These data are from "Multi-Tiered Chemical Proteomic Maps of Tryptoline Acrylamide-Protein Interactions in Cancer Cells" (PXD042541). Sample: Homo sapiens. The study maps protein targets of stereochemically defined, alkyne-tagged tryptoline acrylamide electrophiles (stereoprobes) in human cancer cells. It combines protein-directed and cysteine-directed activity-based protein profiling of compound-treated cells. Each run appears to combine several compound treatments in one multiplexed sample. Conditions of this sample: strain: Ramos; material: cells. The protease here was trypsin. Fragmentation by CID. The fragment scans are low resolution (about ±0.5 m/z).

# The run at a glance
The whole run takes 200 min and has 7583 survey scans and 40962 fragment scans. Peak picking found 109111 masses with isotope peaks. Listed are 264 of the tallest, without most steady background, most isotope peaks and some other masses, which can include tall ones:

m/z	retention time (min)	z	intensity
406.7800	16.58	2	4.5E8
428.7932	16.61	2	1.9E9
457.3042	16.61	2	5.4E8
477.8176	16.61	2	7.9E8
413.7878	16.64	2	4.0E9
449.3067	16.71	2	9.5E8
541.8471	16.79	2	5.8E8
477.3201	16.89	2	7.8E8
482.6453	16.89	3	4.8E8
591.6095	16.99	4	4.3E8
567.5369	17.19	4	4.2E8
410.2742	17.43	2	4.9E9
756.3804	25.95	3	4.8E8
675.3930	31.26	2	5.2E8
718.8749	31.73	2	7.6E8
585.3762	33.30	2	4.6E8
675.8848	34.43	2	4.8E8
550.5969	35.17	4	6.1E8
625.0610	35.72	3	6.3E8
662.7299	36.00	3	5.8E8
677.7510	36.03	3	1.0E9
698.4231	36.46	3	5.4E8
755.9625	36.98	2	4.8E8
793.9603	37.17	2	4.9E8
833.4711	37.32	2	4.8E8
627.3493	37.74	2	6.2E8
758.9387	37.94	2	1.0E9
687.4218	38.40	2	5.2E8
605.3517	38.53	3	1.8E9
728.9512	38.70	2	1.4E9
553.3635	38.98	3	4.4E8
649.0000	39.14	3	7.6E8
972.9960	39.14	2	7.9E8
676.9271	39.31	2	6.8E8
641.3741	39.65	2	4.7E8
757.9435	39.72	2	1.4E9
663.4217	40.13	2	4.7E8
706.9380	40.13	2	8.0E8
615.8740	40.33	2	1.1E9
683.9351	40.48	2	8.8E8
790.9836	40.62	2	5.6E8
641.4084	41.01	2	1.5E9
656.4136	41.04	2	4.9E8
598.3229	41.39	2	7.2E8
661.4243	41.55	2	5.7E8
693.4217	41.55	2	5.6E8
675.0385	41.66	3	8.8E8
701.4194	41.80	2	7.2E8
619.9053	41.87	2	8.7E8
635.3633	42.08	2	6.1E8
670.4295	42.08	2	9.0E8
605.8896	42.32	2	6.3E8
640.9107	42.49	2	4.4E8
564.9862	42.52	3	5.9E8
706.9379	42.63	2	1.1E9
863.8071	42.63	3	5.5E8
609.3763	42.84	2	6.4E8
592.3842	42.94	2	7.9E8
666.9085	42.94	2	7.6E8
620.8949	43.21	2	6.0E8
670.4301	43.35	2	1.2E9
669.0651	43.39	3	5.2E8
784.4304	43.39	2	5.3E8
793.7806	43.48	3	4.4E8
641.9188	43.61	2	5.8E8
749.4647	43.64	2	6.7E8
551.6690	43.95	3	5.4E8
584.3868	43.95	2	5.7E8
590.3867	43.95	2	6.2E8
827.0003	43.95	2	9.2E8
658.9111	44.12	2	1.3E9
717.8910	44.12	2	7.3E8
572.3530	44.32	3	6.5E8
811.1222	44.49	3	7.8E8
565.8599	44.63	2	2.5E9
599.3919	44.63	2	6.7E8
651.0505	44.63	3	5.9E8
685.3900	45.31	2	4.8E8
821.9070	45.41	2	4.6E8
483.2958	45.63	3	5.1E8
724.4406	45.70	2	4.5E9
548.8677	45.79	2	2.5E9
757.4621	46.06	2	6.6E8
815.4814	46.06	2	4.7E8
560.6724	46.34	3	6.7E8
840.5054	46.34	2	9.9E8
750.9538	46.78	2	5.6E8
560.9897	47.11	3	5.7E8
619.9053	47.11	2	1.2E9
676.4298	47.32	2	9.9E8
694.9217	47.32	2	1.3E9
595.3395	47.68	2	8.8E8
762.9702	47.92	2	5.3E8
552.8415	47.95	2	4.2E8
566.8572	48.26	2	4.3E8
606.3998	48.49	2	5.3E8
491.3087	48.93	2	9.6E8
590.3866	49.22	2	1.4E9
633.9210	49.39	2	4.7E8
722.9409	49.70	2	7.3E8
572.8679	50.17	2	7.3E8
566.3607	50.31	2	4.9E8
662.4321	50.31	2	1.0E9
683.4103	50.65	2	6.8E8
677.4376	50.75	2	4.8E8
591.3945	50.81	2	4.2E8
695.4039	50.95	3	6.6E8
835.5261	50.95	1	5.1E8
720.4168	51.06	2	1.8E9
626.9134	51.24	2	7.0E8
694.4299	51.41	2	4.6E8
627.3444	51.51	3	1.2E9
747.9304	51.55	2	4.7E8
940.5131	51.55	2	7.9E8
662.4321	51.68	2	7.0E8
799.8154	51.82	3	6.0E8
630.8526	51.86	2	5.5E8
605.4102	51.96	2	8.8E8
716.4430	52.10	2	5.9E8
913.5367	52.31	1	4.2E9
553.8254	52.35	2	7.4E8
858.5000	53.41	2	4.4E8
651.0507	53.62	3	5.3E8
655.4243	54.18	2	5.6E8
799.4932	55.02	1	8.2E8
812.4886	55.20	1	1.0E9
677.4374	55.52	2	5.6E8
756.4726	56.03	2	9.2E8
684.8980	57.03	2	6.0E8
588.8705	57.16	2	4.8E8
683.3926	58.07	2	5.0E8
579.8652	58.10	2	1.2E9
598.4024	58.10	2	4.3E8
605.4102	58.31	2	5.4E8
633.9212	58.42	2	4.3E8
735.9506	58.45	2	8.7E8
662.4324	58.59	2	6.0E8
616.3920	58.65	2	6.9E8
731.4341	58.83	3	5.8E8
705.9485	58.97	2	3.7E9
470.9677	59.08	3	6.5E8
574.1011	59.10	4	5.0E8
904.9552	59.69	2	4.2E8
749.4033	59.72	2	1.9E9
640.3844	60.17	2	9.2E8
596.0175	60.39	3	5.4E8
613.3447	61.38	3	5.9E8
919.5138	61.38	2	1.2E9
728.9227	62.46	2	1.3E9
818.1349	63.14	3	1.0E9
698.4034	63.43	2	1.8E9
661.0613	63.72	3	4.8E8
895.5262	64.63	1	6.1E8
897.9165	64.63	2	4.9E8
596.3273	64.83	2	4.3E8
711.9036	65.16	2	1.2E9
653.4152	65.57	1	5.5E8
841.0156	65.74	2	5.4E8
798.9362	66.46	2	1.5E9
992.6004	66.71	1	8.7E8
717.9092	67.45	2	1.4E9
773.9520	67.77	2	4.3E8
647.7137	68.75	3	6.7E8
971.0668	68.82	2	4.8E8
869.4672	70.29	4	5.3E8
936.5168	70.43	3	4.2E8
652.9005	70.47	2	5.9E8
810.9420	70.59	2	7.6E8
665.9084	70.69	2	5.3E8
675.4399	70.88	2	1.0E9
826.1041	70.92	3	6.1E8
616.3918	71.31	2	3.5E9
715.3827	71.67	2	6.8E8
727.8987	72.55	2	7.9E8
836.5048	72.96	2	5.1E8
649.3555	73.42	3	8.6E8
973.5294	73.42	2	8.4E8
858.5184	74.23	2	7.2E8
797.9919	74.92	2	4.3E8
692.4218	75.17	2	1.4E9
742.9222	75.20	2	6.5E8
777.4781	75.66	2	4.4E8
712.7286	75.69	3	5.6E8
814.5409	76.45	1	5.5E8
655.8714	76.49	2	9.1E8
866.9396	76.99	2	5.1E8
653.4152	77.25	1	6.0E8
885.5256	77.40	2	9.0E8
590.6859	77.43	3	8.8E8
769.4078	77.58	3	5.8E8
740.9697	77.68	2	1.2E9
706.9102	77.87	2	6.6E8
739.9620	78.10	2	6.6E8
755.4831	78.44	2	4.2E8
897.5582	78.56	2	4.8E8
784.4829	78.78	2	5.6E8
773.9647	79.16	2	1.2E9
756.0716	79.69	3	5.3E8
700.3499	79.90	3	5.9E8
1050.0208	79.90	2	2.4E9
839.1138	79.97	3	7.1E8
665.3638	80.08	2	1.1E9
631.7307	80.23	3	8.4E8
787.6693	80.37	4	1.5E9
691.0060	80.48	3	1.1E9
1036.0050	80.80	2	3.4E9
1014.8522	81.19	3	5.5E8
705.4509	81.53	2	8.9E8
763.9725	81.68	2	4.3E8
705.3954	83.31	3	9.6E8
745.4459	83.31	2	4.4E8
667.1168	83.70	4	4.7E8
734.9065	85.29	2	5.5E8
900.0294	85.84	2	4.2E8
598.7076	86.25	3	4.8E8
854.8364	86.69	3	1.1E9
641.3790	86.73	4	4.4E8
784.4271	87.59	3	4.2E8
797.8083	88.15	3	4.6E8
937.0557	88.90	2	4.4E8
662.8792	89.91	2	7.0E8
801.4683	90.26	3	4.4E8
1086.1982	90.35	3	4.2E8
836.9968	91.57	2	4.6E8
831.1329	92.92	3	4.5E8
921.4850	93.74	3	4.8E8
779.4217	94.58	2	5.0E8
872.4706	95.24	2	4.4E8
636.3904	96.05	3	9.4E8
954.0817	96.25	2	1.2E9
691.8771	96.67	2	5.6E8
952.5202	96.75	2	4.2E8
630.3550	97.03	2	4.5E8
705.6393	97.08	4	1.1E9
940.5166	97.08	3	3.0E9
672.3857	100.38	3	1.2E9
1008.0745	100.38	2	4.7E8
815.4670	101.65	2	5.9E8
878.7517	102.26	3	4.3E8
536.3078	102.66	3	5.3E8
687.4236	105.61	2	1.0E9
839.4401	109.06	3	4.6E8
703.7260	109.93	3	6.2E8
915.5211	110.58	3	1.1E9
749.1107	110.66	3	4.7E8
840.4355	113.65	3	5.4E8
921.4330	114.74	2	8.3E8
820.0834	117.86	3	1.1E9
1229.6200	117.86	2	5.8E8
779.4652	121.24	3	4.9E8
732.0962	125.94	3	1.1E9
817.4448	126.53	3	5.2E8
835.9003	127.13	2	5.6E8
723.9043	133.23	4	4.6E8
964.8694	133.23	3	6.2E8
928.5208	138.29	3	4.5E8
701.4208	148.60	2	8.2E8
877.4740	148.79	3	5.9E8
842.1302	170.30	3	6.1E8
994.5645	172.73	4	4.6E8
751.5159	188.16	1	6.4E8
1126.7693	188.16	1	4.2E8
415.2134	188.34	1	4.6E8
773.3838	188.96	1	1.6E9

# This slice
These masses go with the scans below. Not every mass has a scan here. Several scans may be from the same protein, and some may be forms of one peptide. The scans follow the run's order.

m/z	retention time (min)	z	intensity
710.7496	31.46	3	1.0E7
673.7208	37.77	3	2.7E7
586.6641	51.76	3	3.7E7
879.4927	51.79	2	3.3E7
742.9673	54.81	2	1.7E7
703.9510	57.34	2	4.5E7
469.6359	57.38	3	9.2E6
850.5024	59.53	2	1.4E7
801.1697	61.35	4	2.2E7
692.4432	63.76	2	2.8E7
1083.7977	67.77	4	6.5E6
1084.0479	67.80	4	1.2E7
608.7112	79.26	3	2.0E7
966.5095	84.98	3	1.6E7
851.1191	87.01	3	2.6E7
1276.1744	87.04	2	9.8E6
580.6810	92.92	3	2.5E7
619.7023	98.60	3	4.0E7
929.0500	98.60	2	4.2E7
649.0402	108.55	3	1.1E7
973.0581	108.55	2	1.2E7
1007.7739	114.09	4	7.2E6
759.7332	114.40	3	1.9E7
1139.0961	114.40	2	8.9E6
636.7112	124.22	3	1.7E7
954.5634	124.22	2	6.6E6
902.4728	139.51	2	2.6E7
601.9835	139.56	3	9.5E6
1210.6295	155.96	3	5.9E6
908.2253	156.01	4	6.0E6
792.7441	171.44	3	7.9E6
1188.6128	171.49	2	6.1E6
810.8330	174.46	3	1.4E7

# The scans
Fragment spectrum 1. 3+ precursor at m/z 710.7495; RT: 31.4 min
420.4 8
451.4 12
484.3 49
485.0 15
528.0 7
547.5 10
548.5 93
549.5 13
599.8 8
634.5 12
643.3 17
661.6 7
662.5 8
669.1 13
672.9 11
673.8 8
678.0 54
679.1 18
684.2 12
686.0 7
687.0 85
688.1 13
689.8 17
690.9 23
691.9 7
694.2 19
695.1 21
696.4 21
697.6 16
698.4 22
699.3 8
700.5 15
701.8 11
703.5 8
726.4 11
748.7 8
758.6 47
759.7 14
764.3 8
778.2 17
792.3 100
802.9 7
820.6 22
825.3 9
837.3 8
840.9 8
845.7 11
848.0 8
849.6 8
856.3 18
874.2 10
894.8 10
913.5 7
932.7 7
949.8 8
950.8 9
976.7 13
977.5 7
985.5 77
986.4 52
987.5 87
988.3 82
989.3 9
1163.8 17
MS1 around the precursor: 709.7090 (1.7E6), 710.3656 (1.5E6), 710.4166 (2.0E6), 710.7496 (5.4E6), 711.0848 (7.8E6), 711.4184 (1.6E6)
Peptide: [TMTpro]-DK[TMTpro]DSGSSSPLPK[TMTpro], confident
From: Glucocorticoid-induced transcript 1 protein (GLCCI1, Q86VQ1)
Fragment assignments:
m/z 792.3: b10++
m/z 548.5: y2
m/z 687.0: b8++
m/z 678.0: b8-H2O++
m/z 484.3: b3++
m/z 758.6: y4
m/z 856.3: y11++
m/z 1163.8: y9
m/z 759.7: y4 iso1
m/z 549.5: y2 iso1
m/z 451.4: y1
m/z 845.7: y5
m/z 840.9: b11++
m/z 420.4: b1
m/z 599.8: b6++
m/z 528.0: b4++
m/z 932.7: y6
m/z 661.6: y3

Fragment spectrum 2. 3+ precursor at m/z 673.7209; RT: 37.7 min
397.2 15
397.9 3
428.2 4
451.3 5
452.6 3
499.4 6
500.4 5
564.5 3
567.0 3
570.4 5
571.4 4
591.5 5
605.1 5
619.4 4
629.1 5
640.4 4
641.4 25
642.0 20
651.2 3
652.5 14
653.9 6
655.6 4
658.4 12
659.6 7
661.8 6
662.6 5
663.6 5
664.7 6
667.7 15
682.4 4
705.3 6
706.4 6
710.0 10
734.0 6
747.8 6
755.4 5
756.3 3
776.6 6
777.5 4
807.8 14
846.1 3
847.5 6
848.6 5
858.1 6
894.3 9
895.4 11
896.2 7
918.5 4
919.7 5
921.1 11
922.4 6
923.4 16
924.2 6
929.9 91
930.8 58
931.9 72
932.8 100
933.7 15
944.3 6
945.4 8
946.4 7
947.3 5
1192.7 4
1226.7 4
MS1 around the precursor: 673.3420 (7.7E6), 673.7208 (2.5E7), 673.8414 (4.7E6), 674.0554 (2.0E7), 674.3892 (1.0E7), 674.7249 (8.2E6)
Peptide: [TMTpro]-TFESSQIESVK[TMTpro]R, probable
From: Zinc finger CCCH domain-containing protein 13 (ZC3H13, Q5T200)
Fragment assignments:
m/z 923.4: b11++
m/z 397.2: y4++
m/z 667.7: prec-H2O+++
m/z 807.8: y11++
m/z 922.4: y5
m/z 734.0: y10++
m/z 682.4: b3
m/z 1226.7: b8

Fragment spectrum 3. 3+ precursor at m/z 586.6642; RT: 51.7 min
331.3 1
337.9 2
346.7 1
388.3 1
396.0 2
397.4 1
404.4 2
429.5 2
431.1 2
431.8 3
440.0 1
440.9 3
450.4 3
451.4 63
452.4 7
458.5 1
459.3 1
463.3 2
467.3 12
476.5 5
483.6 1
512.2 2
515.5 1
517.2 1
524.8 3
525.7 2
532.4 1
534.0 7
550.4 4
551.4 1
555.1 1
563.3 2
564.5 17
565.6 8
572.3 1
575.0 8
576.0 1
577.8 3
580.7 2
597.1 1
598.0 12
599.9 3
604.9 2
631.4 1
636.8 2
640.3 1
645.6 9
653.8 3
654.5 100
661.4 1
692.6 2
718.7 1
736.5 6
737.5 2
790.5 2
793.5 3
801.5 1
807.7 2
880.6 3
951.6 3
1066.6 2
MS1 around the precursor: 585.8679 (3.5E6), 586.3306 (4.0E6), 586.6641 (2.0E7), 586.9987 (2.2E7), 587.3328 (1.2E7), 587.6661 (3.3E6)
Peptide: [TMTpro]-SASWGSADQLK[TMTpro], confident
From: Glucocorticoid-induced transcript 1 protein (GLCCI1, Q86VQ1)
Fragment assignments:
m/z 654.5: b10++
m/z 451.4: y1
m/z 564.5: y2
m/z 467.3: b7-H2O++
m/z 598.0: b9++
m/z 645.6: b10-H2O++
m/z 565.6: y2 iso1
m/z 534.0: b8++
m/z 452.4: y1 iso1
m/z 736.5: b4
m/z 476.5: b7++
m/z 550.4: b3
m/z 440.9: b6++
m/z 793.5: b5
m/z 880.6: b6
m/z 951.6: b7
m/z 524.8: b8-H2O++
m/z 692.6: y3
m/z 737.5: b4 iso1
m/z 551.4: b3 iso1

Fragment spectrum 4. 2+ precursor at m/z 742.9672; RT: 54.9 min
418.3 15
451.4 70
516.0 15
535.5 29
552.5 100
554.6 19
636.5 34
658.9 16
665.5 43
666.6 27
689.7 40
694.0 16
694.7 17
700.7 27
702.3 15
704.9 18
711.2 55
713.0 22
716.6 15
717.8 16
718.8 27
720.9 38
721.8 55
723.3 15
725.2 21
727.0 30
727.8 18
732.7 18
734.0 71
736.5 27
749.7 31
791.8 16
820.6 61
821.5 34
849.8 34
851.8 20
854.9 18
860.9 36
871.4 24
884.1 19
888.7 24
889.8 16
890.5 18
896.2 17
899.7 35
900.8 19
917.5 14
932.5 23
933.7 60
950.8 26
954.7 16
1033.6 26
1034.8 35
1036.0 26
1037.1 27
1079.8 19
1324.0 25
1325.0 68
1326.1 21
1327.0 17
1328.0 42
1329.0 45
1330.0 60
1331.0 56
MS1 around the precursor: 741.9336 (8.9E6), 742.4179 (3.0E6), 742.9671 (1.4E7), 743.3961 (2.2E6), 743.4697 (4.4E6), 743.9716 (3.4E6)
Peptide: [TMTpro]-TETLALTK[TMTpro], confident
From: Telomere-associated protein RIF1 (RIF1, Q5UIP0)
Fragment assignments:
m/z 552.5: y2
m/z 734.0: prec-H2O++
m/z 451.4: y1
m/z 820.6: b5
m/z 933.7: b6
m/z 665.5: y3
m/z 1034.8: b7
m/z 636.5: b3
m/z 821.5: b5 iso1
m/z 849.8: y5
m/z 749.7: b4
m/z 535.5: b2 or y2-NH3
m/z 736.5: y4
m/z 950.8: y6
m/z 1079.8: y7

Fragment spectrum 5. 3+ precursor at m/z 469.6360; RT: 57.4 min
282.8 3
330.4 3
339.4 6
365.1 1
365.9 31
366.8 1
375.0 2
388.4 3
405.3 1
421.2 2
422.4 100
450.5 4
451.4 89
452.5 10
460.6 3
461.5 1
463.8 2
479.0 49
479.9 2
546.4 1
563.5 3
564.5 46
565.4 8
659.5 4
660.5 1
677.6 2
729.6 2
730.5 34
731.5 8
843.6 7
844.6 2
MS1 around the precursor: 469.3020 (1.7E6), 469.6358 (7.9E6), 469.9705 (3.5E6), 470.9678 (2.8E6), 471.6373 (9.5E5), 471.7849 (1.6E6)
Peptide: [TMTpro]-EPGAALLK[TMTpro], probable
From: Zinc finger CCCH domain-containing protein 13 (ZC3H13, Q5T200)
Fragment assignments:
m/z 422.4: b6++
m/z 451.4: y1
m/z 479.0: b7++
m/z 564.5: y2
m/z 730.5: b5
m/z 365.9: b5++
m/z 452.5: y1 iso1
m/z 731.5: b5 iso1
m/z 565.4: y2 iso1
m/z 843.6: b6
m/z 339.4: y3++
m/z 659.5: b4
m/z 282.8: y2++
m/z 330.4: b4++
m/z 844.6: b6 iso1
m/z 375.0: y4++
m/z 677.6: y3
m/z 660.5: b4 iso1

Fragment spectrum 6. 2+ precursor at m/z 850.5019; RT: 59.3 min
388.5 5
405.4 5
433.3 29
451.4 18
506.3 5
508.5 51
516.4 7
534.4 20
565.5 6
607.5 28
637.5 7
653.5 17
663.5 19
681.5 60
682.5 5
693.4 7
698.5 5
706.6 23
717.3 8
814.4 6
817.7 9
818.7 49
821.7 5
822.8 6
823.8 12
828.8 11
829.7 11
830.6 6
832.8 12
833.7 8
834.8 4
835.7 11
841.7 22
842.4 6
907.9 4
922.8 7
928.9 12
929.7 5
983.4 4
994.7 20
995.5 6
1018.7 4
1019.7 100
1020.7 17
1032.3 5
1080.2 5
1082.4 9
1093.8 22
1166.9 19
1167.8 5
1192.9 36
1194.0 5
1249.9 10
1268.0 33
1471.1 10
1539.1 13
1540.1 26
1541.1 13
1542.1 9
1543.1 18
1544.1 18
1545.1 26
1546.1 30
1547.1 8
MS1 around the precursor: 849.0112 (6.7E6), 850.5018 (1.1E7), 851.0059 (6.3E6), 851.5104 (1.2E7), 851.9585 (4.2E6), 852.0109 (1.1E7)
Peptide: [TMTpro]-QTFPSEVVGK[TMTpro], confident
From: Telomere-associated protein RIF1 (RIF1, Q5UIP0)
Fragment assignments:
m/z 1019.7: y7
m/z 681.5: b3
m/z 508.5: y2
m/z 818.7: y5-NH3
m/z 1192.9: b8
m/z 1268.0: y9
m/z 433.3: b1
m/z 607.5: y3
m/z 706.6: y4
m/z 1093.8: b7
m/z 841.7: prec-H2O++
m/z 534.4: b2
m/z 994.7: b6
m/z 663.5: b3-H2O
m/z 1166.9: y8
m/z 451.4: y1
m/z 1020.7: y7 iso1
m/z 653.5: a3
m/z 835.7: y5
m/z 1249.9: b9
m/z 817.7: y5-H2O
m/z 516.4: b2-H2O
m/z 922.8: y6
m/z 995.5: b6 iso1
m/z 405.4: a1
m/z 1194.0: b8 iso1
m/z 506.3: a2
m/z 1167.8: y8 iso1
m/z 682.5: b3 iso1

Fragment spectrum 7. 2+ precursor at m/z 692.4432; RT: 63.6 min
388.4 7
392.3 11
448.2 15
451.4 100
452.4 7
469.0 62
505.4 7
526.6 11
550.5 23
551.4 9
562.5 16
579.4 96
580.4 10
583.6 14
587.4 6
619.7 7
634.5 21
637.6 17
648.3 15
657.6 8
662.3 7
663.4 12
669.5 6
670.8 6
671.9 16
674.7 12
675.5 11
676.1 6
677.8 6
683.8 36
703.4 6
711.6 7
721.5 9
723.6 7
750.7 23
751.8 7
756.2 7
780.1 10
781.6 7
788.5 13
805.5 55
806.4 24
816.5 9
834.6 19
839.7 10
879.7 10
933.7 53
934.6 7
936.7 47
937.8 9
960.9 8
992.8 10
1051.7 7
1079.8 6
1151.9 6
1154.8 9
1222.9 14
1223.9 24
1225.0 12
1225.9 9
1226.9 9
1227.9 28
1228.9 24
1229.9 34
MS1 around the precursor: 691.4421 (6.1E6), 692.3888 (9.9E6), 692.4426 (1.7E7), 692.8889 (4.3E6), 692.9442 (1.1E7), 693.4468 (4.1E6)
Peptide: [TMTpro]-SLESIVK[TMTpro], confident
From: Telomere-associated protein RIF1 (RIF1, Q5UIP0)
Fragment assignments:
m/z 451.4: y1
m/z 933.7: b6
m/z 683.8: prec-H2O++
m/z 550.5: y2
m/z 750.7: y4
m/z 634.5: b3
m/z 834.6: b5
m/z 663.4: y3
m/z 392.3: b1
m/z 992.8: y6
m/z 879.7: y5
m/z 551.4: y2 iso1
m/z 721.5: b4
m/z 751.8: y4 iso1
m/z 934.6: b6 iso1
m/z 505.4: b2
m/z 452.4: y1 iso1
m/z 703.4: b4-H2O

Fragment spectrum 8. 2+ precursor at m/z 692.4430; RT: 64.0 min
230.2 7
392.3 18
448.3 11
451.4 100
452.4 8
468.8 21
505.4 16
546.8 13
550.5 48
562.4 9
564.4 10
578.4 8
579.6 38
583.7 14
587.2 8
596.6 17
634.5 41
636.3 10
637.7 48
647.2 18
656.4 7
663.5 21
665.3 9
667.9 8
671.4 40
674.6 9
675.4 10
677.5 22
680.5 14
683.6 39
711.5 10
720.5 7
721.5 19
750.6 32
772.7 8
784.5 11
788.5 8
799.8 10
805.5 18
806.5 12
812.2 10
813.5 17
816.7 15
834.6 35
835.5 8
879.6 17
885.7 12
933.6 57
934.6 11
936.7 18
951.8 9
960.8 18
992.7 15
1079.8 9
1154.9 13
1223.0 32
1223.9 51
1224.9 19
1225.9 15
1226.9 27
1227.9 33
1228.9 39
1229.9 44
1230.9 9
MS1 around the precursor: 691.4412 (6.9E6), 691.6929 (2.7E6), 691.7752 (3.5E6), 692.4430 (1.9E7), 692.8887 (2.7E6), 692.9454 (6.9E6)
Same precursor as scan 7 and at about the same time. Recurring here: scan 7's b5, b6, y1, y2, y3, y4, y5 and y6.
Peptide: [TMTpro]-SLESIVK[TMTpro], confident
From: Telomere-associated protein RIF1 (RIF1, Q5UIP0)
Fragment assignments:
m/z 451.4: y1
m/z 933.6: b6
m/z 550.5: y2
m/z 634.5: b3
m/z 683.6: prec-H2O++
m/z 834.6: b5
m/z 750.6: y4
m/z 663.5: y3
m/z 721.5: b4
m/z 392.3: b1
m/z 879.6: y5
m/z 505.4: b2
m/z 992.7: y6
m/z 934.6: b6 iso1
m/z 452.4: y1 iso1
m/z 835.5: b5 iso1

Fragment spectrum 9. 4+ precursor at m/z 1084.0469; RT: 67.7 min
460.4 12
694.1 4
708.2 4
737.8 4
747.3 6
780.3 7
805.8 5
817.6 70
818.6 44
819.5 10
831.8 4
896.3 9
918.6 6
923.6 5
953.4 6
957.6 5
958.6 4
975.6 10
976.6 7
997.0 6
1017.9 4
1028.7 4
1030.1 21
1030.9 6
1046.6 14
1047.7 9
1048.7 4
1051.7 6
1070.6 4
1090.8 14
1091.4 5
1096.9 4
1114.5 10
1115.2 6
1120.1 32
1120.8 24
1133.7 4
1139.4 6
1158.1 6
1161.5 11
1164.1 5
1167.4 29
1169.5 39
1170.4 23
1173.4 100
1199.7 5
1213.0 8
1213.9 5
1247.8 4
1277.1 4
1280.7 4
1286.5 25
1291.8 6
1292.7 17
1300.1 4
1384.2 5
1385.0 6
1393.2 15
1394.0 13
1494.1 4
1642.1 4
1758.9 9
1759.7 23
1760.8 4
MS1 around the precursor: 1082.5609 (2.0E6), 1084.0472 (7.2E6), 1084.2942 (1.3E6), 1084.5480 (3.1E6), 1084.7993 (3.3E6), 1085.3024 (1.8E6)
Peptide: [TMTpro]-K[TMTpro]TSTEC[Carbamidomethyl]ASSTEN[Deamidated]SFVVSSSSVSNTTVAGTPPYPTSR, likely
From: Telomere-associated protein RIF1 (RIF1, Q5UIP0), if the peptide is right
Fragment assignments:
m/z 817.6: y7
m/z 818.6: y7 iso1
m/z 1169.5: b16++
m/z 1120.1: b15++
m/z 1393.2: b21++
m/z 1046.6: y10
m/z 460.4: y4
m/z 975.6: y9
m/z 1758.9: b29++
m/z 896.3: b11++
m/z 1047.7: y10 iso1
m/z 976.6: y9 iso1
m/z 918.6: y8
m/z 957.6: y9-H2O
m/z 694.1: b7++
m/z 1247.8: b18-H2O++
m/z 1028.7: y10-H2O
m/z 1070.6: b14++
m/z 1494.1: b23++

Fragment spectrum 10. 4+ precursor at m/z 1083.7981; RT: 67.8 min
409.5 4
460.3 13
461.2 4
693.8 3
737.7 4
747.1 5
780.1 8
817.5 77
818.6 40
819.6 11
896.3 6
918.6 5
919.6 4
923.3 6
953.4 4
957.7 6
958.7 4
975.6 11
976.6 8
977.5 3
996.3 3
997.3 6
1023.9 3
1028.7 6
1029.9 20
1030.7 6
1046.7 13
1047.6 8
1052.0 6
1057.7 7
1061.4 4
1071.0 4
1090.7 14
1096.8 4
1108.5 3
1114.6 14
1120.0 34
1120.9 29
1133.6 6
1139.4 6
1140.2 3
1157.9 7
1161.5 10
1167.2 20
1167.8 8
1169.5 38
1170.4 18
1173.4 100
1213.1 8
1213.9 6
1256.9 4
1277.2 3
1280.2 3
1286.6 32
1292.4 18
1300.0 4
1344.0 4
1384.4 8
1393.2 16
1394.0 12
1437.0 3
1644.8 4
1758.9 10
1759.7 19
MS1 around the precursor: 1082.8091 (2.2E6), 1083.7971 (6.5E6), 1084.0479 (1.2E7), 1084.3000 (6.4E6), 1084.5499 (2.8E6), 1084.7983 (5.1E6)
Peptide: [TMTpro]-K[TMTpro]TSTEC[Carbamidomethyl]ASSTENSFVVSSSSVSNTTVAGTPPYPTSR, probable
From: Telomere-associated protein RIF1 (RIF1, Q5UIP0)
Fragment assignments:
m/z 817.5: y7
m/z 818.6: y7 iso1
m/z 1169.5: b16++
m/z 1120.0: b15++
m/z 460.3: y4
m/z 1046.7: y10
m/z 975.6: y9
m/z 1047.6: y10 iso1
m/z 976.6: y9 iso1
m/z 896.3: b11++
m/z 957.7: y9-H2O
m/z 1028.7: y10-H2O
m/z 918.6: y8
m/z 953.4: b12++
m/z 461.2: y4 iso1
m/z 958.7: y9-H2O iso1
m/z 409.5: y7++
m/z 1300.0: b19++

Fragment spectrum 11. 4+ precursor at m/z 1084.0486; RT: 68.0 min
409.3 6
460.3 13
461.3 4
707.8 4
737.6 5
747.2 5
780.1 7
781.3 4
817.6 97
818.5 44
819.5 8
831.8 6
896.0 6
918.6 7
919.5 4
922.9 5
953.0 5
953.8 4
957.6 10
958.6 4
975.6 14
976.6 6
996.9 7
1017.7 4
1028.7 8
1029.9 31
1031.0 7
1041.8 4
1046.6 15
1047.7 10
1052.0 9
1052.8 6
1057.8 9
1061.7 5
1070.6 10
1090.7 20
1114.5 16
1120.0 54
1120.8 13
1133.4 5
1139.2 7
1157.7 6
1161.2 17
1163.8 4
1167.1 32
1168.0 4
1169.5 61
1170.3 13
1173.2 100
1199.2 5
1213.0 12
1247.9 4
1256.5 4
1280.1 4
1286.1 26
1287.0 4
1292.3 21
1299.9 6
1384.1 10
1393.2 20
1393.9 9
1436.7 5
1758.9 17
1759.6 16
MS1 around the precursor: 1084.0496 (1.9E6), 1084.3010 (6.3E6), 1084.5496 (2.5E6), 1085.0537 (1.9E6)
Compared with scan 10, the neutral mass is about 1.00 Da heavier. Recurring here: that scan's b15++, b16++, y4, y7, y7++, y8, y9 and y10.
Peptide: [TMTpro]-K[TMTpro]TSTEC[Carbamidomethyl]ASSTEN[Deamidated]SFVVSSSSVSNTTVAGTPPYPTSR, likely
From: Telomere-associated protein RIF1 (RIF1, Q5UIP0), if the peptide is right
Fragment assignments:
m/z 817.6: y7
m/z 1169.5: b16++
m/z 1120.0: b15++
m/z 818.5: y7 iso1
m/z 1393.2: b21++
m/z 1758.9: b29++
m/z 1046.6: y10
m/z 975.6: y9
m/z 460.3: y4
m/z 1213.0: b17++
m/z 1070.6: b14++
m/z 957.6: y9-H2O
m/z 1047.7: y10 iso1
m/z 1028.7: y10-H2O
m/z 918.6: y8
m/z 976.6: y9 iso1
m/z 831.8: b10++
m/z 409.3: y7++
m/z 896.0: b11++
m/z 1436.7: b22++
m/z 737.6: b1
m/z 1247.9: b18-H2O++
m/z 919.5: y8 iso1
m/z 461.3: y4 iso1

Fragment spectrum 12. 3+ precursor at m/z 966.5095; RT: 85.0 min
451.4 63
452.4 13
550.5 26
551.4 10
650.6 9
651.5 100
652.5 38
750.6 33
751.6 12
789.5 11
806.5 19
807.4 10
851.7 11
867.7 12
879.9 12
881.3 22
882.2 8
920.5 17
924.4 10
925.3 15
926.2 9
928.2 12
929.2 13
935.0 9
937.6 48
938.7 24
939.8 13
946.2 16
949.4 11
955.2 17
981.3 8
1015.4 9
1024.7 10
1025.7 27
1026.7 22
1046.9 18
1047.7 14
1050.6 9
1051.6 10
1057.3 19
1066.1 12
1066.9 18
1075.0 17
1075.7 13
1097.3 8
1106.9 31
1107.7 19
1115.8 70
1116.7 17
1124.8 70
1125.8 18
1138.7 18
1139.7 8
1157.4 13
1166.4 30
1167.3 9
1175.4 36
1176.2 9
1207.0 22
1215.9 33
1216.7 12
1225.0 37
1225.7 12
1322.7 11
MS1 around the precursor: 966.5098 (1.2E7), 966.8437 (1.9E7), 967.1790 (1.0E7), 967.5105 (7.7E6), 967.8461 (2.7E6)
Peptide: FDGSENRPFSPSPLNNISSTVTVK[TMTpro], confident
From: Telomere-associated protein RIF1 (RIF1, Q5UIP0)
Fragment assignments:
m/z 651.5: y3
m/z 1124.8: y18++
m/z 451.4: y1
m/z 652.5: y3 iso1
m/z 750.6: y4
m/z 1025.7: y7
m/z 550.5: y2
m/z 938.7: y6
m/z 881.3: y14++
m/z 1026.7: y7 iso1
m/z 806.5: b7
m/z 1046.9: y17++
m/z 1138.7: y8
m/z 939.8: y6 iso1
m/z 751.6: y4 iso1
m/z 851.7: y5
m/z 551.4: y2 iso1
m/z 807.4: b7 iso1
m/z 1050.6: b9
m/z 1139.7: y8 iso1

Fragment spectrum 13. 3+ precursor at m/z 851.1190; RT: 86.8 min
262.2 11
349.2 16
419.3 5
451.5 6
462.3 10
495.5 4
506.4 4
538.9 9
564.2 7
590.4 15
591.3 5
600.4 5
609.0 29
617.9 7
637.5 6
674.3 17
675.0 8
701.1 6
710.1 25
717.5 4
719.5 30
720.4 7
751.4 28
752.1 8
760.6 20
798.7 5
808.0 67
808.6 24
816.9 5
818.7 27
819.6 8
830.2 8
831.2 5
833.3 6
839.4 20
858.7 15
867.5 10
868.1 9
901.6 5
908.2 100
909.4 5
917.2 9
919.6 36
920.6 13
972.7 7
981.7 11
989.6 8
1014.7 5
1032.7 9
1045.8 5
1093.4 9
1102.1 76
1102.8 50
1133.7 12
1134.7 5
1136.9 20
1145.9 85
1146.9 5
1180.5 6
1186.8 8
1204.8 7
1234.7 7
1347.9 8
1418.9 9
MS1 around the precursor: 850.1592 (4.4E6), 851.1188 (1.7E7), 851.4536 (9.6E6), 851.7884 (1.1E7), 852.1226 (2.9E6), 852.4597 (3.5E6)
Peptide: [TMTpro]-NSPNSGQSSALATLTVEQLSSR, confident
From: Glucocorticoid-induced transcript 1 protein (GLCCI1, Q86VQ1)
Fragment assignments:
m/z 908.2: b16-H2O++
m/z 1145.9: b20++
m/z 1102.1: b19++
m/z 808.0: b14-H2O++
m/z 919.6: y8
m/z 719.5: y6
m/z 751.4: b13-H2O++
m/z 818.7: y7
m/z 710.1: b12++
m/z 1136.9: b20-H2O++
m/z 760.6: b13++
m/z 674.3: b11++
m/z 349.2: y3
m/z 858.7: b15-H2O++
m/z 590.4: y5
m/z 920.6: y8 iso1
m/z 1133.7: y10
m/z 981.7: b17++
m/z 262.2: y2
m/z 462.3: y4
m/z 867.5: b15++
m/z 538.9: b8++
m/z 1093.4: b19-H2O++
m/z 1032.7: y9
m/z 917.2: b16++
m/z 1418.9: b12
m/z 1347.9: b11
m/z 819.6: y7 iso1
m/z 989.6: b7
m/z 972.7: b17-H2O++
m/z 1204.8: y11
m/z 720.4: y6 iso1
m/z 1234.7: b10
m/z 701.1: b12-H2O++
m/z 591.3: y5 iso1
m/z 1134.7: y10 iso1
m/z 1045.8: b18++
m/z 816.9: b14++
m/z 901.6: y8-H2O
m/z 419.3: b1
m/z 717.5: b4
m/z 506.4: b2

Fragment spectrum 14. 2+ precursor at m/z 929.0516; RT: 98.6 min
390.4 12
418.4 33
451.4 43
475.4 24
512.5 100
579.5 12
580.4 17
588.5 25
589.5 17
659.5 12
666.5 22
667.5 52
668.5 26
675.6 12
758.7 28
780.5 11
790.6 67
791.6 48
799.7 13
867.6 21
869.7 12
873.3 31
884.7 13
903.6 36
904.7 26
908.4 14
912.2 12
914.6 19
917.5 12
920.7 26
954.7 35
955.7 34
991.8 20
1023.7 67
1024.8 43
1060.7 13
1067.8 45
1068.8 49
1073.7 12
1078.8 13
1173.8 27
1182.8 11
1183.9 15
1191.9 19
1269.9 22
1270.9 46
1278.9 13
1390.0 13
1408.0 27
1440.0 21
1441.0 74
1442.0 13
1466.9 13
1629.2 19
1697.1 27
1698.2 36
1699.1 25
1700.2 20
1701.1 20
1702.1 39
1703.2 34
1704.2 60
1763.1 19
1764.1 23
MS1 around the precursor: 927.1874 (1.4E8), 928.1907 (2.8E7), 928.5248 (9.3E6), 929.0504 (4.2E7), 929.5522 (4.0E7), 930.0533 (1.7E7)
Peptide: [TMTpro]-IGISDISSLSEK[TMTpro], confident
From: Telomere-associated protein RIF1 (RIF1, Q5UIP0)
Fragment assignments:
m/z 790.6: b5
m/z 667.5: y3
m/z 1067.8: y7
m/z 451.4: y1
m/z 903.6: b6
m/z 954.7: y6
m/z 418.4: b1
m/z 668.5: y3 iso1
m/z 904.7: b6 iso1
m/z 588.5: b3
m/z 475.4: b2
m/z 1269.9: y9
m/z 867.6: y5
m/z 1440.0: y11
m/z 580.4: y2
m/z 675.6: b4
m/z 390.4: a1
m/z 780.5: y4
m/z 1182.8: y8

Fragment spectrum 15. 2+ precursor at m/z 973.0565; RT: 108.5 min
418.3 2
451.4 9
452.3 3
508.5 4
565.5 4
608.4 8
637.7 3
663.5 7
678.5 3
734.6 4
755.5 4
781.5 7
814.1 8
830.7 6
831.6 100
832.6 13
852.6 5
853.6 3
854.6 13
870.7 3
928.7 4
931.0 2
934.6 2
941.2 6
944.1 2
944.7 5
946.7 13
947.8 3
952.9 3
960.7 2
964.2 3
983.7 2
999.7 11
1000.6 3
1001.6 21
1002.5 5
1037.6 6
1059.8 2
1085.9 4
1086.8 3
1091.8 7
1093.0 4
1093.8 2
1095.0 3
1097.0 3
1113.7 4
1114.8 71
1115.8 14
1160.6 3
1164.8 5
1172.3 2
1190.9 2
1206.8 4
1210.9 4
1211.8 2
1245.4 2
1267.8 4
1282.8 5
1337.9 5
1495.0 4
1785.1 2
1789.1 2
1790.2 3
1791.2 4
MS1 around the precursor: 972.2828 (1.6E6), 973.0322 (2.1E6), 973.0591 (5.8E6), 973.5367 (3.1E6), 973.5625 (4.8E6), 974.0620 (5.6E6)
Peptide: [TMTpro]-STDFVFIPPEGK[TMTpro], confident
From: Telomere-associated protein RIF1 (RIF1, Q5UIP0)
Fragment assignments:
m/z 831.6: y5
m/z 1114.8: b7
m/z 1001.6: b6
m/z 1115.8: b7 iso1
m/z 832.6: y5 iso1
m/z 854.6: b5
m/z 451.4: y1
m/z 608.4: b3
m/z 1091.8: y7
m/z 1002.5: b6 iso1
m/z 1337.9: y9
m/z 944.7: y6
m/z 734.6: y4
m/z 1495.0: b11
m/z 508.5: y2
m/z 755.5: b4
m/z 452.3: y1 iso1
m/z 964.2: prec-H2O++
m/z 1190.9: y8
m/z 983.7: b6-H2O
m/z 1211.8: b8

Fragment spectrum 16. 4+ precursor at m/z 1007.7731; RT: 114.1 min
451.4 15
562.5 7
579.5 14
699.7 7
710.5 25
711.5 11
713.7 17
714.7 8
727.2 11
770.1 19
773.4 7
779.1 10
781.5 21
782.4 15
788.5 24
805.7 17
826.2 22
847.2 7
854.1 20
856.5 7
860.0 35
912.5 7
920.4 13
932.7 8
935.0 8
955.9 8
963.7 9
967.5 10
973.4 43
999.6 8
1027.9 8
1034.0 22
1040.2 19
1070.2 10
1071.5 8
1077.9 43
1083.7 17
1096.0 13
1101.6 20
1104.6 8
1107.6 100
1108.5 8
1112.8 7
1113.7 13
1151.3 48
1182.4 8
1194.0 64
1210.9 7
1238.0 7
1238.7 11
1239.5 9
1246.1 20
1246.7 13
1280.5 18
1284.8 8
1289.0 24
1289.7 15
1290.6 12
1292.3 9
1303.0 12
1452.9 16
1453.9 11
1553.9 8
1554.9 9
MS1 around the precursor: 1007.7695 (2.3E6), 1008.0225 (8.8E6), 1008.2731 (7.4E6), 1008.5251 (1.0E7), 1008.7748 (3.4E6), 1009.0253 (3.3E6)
Peptide: [TMTpro]-QQIEELENHLATQANNSHITPQDLSMAMQK[TMTpro], confident
From: Nucleoporin p58/p45 (NUP58, Q9BVL2)
Fragment assignments:
m/z 710.5: y3
m/z 1289.0: b20++
m/z 781.5: y4
m/z 1246.1: y20++
m/z 770.1: b10++
m/z 713.7: b9++
m/z 805.7: b11++
m/z 1452.9: y10
m/z 451.4: y1
m/z 579.5: y2
m/z 1096.0: y17++
m/z 1453.9: y10 iso1
m/z 727.2: y10++
m/z 711.5: y3 iso1
m/z 1554.9: y11 iso1
m/z 932.7: b5
m/z 999.6: y6
m/z 1553.9: y11
m/z 955.9: b14++
m/z 562.5: y2-NH3
m/z 912.5: y5
m/z 773.4: y18+++

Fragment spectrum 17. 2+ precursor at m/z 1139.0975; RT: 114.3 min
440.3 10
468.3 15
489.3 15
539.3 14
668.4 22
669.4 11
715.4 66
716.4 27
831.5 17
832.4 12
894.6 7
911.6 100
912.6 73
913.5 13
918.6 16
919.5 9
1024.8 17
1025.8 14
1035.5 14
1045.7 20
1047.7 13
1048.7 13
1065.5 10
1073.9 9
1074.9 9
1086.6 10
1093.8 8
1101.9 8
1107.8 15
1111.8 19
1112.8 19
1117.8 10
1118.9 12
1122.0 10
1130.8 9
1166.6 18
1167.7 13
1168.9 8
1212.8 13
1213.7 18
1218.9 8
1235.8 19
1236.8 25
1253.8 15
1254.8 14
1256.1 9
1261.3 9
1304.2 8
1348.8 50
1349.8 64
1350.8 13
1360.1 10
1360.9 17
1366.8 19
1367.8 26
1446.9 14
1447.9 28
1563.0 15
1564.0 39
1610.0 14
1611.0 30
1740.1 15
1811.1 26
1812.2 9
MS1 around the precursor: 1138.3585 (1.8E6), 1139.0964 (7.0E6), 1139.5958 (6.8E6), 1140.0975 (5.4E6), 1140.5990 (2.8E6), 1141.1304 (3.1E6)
Peptide: [TMTpro]-YAEYSFTSLPVPESNLR, confident
From: Telomere-associated protein RIF1 (RIF1, Q5UIP0)
Fragment assignments:
m/z 911.6: y8
m/z 912.6: y8 iso1
m/z 715.4: y6
m/z 1348.8: b9-H2O
m/z 716.4: y6 iso1
m/z 668.4: b3
m/z 1111.8: y10
m/z 1235.8: b8-H2O
m/z 1366.8: b9
m/z 1166.6: b7
m/z 831.5: b4
m/z 1024.8: y9
m/z 918.6: b5
m/z 468.3: b1
m/z 489.3: y4
m/z 1253.8: b8
m/z 1563.0: b11
m/z 539.3: b2
m/z 1610.0: y14
m/z 1446.9: y13
m/z 1254.8: b8 iso1
m/z 1167.7: b7 iso1
m/z 1047.7: b6-H2O
m/z 1212.8: y11
m/z 669.4: b3 iso1
m/z 440.3: a1
m/z 1065.5: b6
m/z 919.5: b5 iso1
m/z 1093.8: y10-H2O
m/z 894.6: y8-NH3

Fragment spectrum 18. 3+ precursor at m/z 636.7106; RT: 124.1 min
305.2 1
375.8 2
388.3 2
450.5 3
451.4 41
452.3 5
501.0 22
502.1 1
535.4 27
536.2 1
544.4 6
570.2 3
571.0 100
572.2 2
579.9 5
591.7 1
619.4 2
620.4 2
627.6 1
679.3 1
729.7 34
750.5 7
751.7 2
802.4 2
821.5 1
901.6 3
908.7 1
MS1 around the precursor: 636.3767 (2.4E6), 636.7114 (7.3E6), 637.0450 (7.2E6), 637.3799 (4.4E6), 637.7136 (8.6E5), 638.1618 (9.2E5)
Peptide: [TMTpro]-DAPDVVVSAIWK[TMTpro], confident
From: Telomere-associated protein RIF1 (RIF1, Q5UIP0)
Fragment assignments:
m/z 571.0: b9-H2O++
m/z 451.4: y1
m/z 729.7: b11++
m/z 535.4: b8-H2O++
m/z 501.0: b7++
m/z 750.5: y3
m/z 544.4: b8++
m/z 579.9: b9++
m/z 452.3: y1 iso1
m/z 901.6: b6
m/z 620.4: y2-NH3
m/z 619.4: y2-H2O
m/z 751.7: y3 iso1

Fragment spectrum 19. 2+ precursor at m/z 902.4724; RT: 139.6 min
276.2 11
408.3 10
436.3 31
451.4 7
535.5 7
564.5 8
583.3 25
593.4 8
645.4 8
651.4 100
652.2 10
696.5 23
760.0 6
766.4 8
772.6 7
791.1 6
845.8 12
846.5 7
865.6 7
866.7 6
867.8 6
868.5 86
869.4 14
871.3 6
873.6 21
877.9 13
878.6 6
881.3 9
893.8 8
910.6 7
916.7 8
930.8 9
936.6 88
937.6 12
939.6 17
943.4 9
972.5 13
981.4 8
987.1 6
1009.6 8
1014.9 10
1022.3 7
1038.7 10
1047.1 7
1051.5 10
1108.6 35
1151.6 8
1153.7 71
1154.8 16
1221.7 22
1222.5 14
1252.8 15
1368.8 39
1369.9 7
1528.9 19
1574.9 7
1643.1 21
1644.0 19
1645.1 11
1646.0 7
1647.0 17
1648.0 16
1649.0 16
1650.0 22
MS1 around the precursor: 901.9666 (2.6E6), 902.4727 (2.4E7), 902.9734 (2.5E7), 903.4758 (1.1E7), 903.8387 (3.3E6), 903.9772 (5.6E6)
Peptide: [TMTpro]-MFLGDAVDVFETR, confident
From: Nucleoporin p58/p45 (NUP58, Q9BVL2)
Fragment assignments:
m/z 651.4: y5
m/z 936.6: y8
m/z 868.5: b5
m/z 1153.7: b8
m/z 1368.8: y12
m/z 1108.6: y10
m/z 436.3: b1
m/z 583.3: b2
m/z 696.5: b3
m/z 1221.7: y11
m/z 1528.9: b11
m/z 939.6: b6
m/z 1154.8: b8 iso1
m/z 1252.8: b9
m/z 869.4: b5 iso1
m/z 1222.5: y11 iso1
m/z 937.6: y8 iso1
m/z 276.2: y2
m/z 408.3: a1
m/z 652.2: y5 iso1
m/z 1038.7: b7
m/z 1051.5: y9
m/z 893.8: prec-H2O++
m/z 766.4: y6
m/z 1369.9: y12 iso1
m/z 865.6: y7

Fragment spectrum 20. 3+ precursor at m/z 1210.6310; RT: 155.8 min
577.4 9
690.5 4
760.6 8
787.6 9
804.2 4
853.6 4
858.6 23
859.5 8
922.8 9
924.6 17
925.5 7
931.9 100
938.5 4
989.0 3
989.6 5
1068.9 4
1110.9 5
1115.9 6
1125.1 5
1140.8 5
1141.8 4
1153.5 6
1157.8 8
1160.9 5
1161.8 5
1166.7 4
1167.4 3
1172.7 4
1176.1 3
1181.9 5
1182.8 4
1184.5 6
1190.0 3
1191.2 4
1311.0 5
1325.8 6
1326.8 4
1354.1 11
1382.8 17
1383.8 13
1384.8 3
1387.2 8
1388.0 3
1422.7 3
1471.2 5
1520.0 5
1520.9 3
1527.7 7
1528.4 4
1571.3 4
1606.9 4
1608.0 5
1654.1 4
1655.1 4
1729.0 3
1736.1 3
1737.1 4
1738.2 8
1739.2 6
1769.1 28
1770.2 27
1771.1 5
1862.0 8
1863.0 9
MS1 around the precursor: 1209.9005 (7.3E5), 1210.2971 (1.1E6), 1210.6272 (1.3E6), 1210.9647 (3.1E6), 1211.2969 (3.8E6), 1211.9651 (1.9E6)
Peptide: [TMTpro]-GQSPLAPLLETLEDPSASHGGQTDAYLTLTSR, confident
From: Telomere-associated protein RIF1 (RIF1, Q5UIP0)
Fragment assignments:
m/z 931.9: y18++
m/z 1769.1: b14
m/z 1770.2: b14 iso1
m/z 858.6: b6
m/z 924.6: y8
m/z 1382.8: y13
m/z 1383.8: y13 iso1
m/z 1354.1: b24++
m/z 1863.0: y18 iso1
m/z 787.6: b5
m/z 577.4: b3 or y5
m/z 922.8: y18-H2O++
m/z 760.6: y14++
m/z 859.5: b6 iso1
m/z 1862.0: y18
m/z 925.5: y8 iso1
m/z 1325.8: y12
m/z 1153.5: b20++
m/z 1520.0: y14
m/z 1311.0: b10
m/z 1140.8: y10
m/z 1181.9: b9
m/z 1608.0: y15 iso1
m/z 1160.9: y22++
m/z 1141.8: y10 iso1
m/z 1606.9: y15
m/z 1654.1: b13
m/z 1068.9: b8
m/z 804.2: y15++
m/z 1326.8: y12 iso1
m/z 1655.1: b13 iso1
m/z 690.5: y6
m/z 1182.8: b9 iso1
m/z 853.6: y7
m/z 1520.9: y14 iso1

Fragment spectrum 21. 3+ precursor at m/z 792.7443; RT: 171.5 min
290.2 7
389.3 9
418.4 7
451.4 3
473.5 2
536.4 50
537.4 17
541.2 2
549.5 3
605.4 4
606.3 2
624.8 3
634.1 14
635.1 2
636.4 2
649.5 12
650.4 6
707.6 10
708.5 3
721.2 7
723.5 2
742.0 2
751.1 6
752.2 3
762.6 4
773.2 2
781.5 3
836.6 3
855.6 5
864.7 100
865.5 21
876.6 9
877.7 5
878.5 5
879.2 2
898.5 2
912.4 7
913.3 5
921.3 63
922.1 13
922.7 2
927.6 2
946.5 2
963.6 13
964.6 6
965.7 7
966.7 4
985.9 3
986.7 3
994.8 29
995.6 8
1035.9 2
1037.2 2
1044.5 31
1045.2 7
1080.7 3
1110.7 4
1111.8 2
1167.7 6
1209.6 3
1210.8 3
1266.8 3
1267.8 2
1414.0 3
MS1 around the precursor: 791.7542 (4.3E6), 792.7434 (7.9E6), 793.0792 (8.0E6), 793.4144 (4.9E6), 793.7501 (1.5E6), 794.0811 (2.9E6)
Peptide: [TMTpro]-IMSSLEDEGFSNLLFVDR, confident
From: Telomere-associated protein RIF1 (RIF1, Q5UIP0)
Fragment assignments:
m/z 864.7: b13++
m/z 921.3: b14++
m/z 536.4: y4
m/z 1044.5: b16++
m/z 994.8: b15++
m/z 537.4: y4 iso1
m/z 634.1: b9++
m/z 963.6: y8
m/z 649.5: y5
m/z 707.6: b10++
m/z 389.3: y3
m/z 876.6: y7
m/z 418.4: b1
m/z 290.2: y2
m/z 965.7: b6
m/z 751.1: b11++
m/z 650.4: y5 iso1
m/z 964.6: y8 iso1
m/z 1167.7: y10
m/z 877.7: y7 iso1
m/z 762.6: y6
m/z 966.7: b6 iso1
m/z 1110.7: y9
m/z 836.6: b5
m/z 1209.6: b8
m/z 549.5: b2
m/z 1266.8: b9
m/z 1210.8: b8 iso1
m/z 1080.7: b7
m/z 1111.8: y9 iso1
m/z 723.5: b4
m/z 636.4: b3
m/z 1267.8: b9 iso1

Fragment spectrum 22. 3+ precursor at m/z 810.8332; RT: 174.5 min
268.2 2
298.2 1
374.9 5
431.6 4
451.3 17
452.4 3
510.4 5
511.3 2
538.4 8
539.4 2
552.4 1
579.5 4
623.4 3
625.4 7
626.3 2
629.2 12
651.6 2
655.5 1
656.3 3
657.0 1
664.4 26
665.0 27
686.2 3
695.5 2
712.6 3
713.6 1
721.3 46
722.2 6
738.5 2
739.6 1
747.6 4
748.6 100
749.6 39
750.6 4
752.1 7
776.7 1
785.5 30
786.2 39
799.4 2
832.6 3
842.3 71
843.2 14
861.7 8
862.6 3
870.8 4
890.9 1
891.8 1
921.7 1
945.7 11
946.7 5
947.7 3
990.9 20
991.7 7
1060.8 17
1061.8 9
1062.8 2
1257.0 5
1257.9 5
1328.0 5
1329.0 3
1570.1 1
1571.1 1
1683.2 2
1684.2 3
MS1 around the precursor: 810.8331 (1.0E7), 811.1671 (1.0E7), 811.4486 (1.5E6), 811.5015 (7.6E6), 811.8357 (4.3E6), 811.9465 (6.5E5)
Peptide: [TMTpro]-LVSDIIDPVALEIPLSK[TMTpro], confident
From: Telomere-associated protein RIF1 (RIF1, Q5UIP0)
Fragment assignments:
m/z 748.6: y4
m/z 842.3: b13++
m/z 721.3: b11++
m/z 749.6: y4 iso1
m/z 785.5: b12++
m/z 664.4: b10++
m/z 990.9: b16++
m/z 451.3: y1
m/z 1060.8: b7
m/z 629.2: b9++
m/z 945.7: b6
m/z 1061.8: b7 iso1
m/z 861.7: y5
m/z 538.4: y2
m/z 374.9: y4++
m/z 946.7: b6 iso1
m/z 1328.0: b10
m/z 431.6: y5++
m/z 862.6: y5 iso1
m/z 452.4: y1 iso1
m/z 832.6: b5
m/z 1329.0: b10 iso1
m/z 686.2: y10++
m/z 1683.2: b13
m/z 651.6: y3
m/z 539.4: y2 iso1

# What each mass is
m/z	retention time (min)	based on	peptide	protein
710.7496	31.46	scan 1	[TMTpro]-DK[TMTpro]DSGSSSPLPK[TMTpro]	GLCCI1
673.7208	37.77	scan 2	[TMTpro]-TFESSQIESVK[TMTpro]R	ZC3H13
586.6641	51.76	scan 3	[TMTpro]-SASWGSADQLK[TMTpro]	GLCCI1
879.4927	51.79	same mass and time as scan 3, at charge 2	[TMTpro]-SASWGSADQLK[TMTpro]	GLCCI1
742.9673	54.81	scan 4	[TMTpro]-TETLALTK[TMTpro]	RIF1
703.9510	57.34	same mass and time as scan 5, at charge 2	[TMTpro]-EPGAALLK[TMTpro]	ZC3H13
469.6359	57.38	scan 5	[TMTpro]-EPGAALLK[TMTpro]	ZC3H13
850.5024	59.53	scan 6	[TMTpro]-QTFPSEVVGK[TMTpro]	RIF1
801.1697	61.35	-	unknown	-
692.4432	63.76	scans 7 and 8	[TMTpro]-SLESIVK[TMTpro]	RIF1
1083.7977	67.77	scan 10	[TMTpro]-K[TMTpro]TSTEC[Carbamidomethyl]ASSTENSFVVSSSSVSNTTVAGTPPYPTSR	RIF1
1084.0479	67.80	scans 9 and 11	[TMTpro]-K[TMTpro]TSTEC[Carbamidomethyl]ASSTEN[Deamidated]SFVVSSSSVSNTTVAGTPPYPTSR (uncertain)	RIF1, if the peptide is right
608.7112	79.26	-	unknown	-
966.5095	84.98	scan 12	FDGSENRPFSPSPLNNISSTVTVK[TMTpro]	RIF1
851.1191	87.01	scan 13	[TMTpro]-NSPNSGQSSALATLTVEQLSSR	GLCCI1
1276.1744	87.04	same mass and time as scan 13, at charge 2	[TMTpro]-NSPNSGQSSALATLTVEQLSSR	GLCCI1
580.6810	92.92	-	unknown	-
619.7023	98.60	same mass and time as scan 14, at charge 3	[TMTpro]-IGISDISSLSEK[TMTpro]	RIF1
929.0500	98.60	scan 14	[TMTpro]-IGISDISSLSEK[TMTpro]	RIF1
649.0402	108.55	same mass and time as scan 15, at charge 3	[TMTpro]-STDFVFIPPEGK[TMTpro]	RIF1
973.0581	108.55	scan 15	[TMTpro]-STDFVFIPPEGK[TMTpro]	RIF1
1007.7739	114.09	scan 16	[TMTpro]-QQIEELENHLATQANNSHITPQDLSMAMQK[TMTpro]	NUP58
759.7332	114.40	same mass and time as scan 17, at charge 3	[TMTpro]-YAEYSFTSLPVPESNLR	RIF1
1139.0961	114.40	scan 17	[TMTpro]-YAEYSFTSLPVPESNLR	RIF1
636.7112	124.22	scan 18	[TMTpro]-DAPDVVVSAIWK[TMTpro]	RIF1
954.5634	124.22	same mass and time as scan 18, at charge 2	[TMTpro]-DAPDVVVSAIWK[TMTpro]	RIF1
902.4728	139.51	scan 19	[TMTpro]-MFLGDAVDVFETR	NUP58
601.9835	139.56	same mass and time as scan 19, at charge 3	[TMTpro]-MFLGDAVDVFETR	NUP58
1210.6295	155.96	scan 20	[TMTpro]-GQSPLAPLLETLEDPSASHGGQTDAYLTLTSR	RIF1
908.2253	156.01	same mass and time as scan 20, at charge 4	[TMTpro]-GQSPLAPLLETLEDPSASHGGQTDAYLTLTSR	RIF1
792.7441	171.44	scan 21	[TMTpro]-IMSSLEDEGFSNLLFVDR	RIF1
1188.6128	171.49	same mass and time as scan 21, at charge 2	[TMTpro]-IMSSLEDEGFSNLLFVDR	RIF1
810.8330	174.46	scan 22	[TMTpro]-LVSDIIDPVALEIPLSK[TMTpro]	RIF1

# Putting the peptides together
- Scans 1, 3 and 13: 3 peptides of Glucocorticoid-induced transcript 1 protein (GLCCI1, Q86VQ1). These scans cover residues 221-231, 391-402 and 479-500 of its 547 residues.
- Scans 2 and 5: 2 peptides of Zinc finger CCCH domain-containing protein 13 (ZC3H13, Q5T200). These scans cover residues 1378-1389 and 1513-1520 of its 1668 residues.
- Scans 4, 6, 7, 8, 10, 12, 14, 15, 17, 18, 20, 21 and 22: 12 peptides of Telomere-associated protein RIF1 (RIF1, Q5UIP0). These scans cover residues 5-36, 126-135, 331-338, 492-503, 533-539, 738-755, 1046-1057, 1182-1217, 1227-1250, 1659-1675, 1700-1711 and 2399-2415 of its 2472 residues. Scans 9 and 11 may belong here too.
- Scans 16 and 19: 2 peptides of Nucleoporin p58/p45 (NUP58, Q9BVL2). These scans cover residues 362-391 and 423-435 of its 599 residues.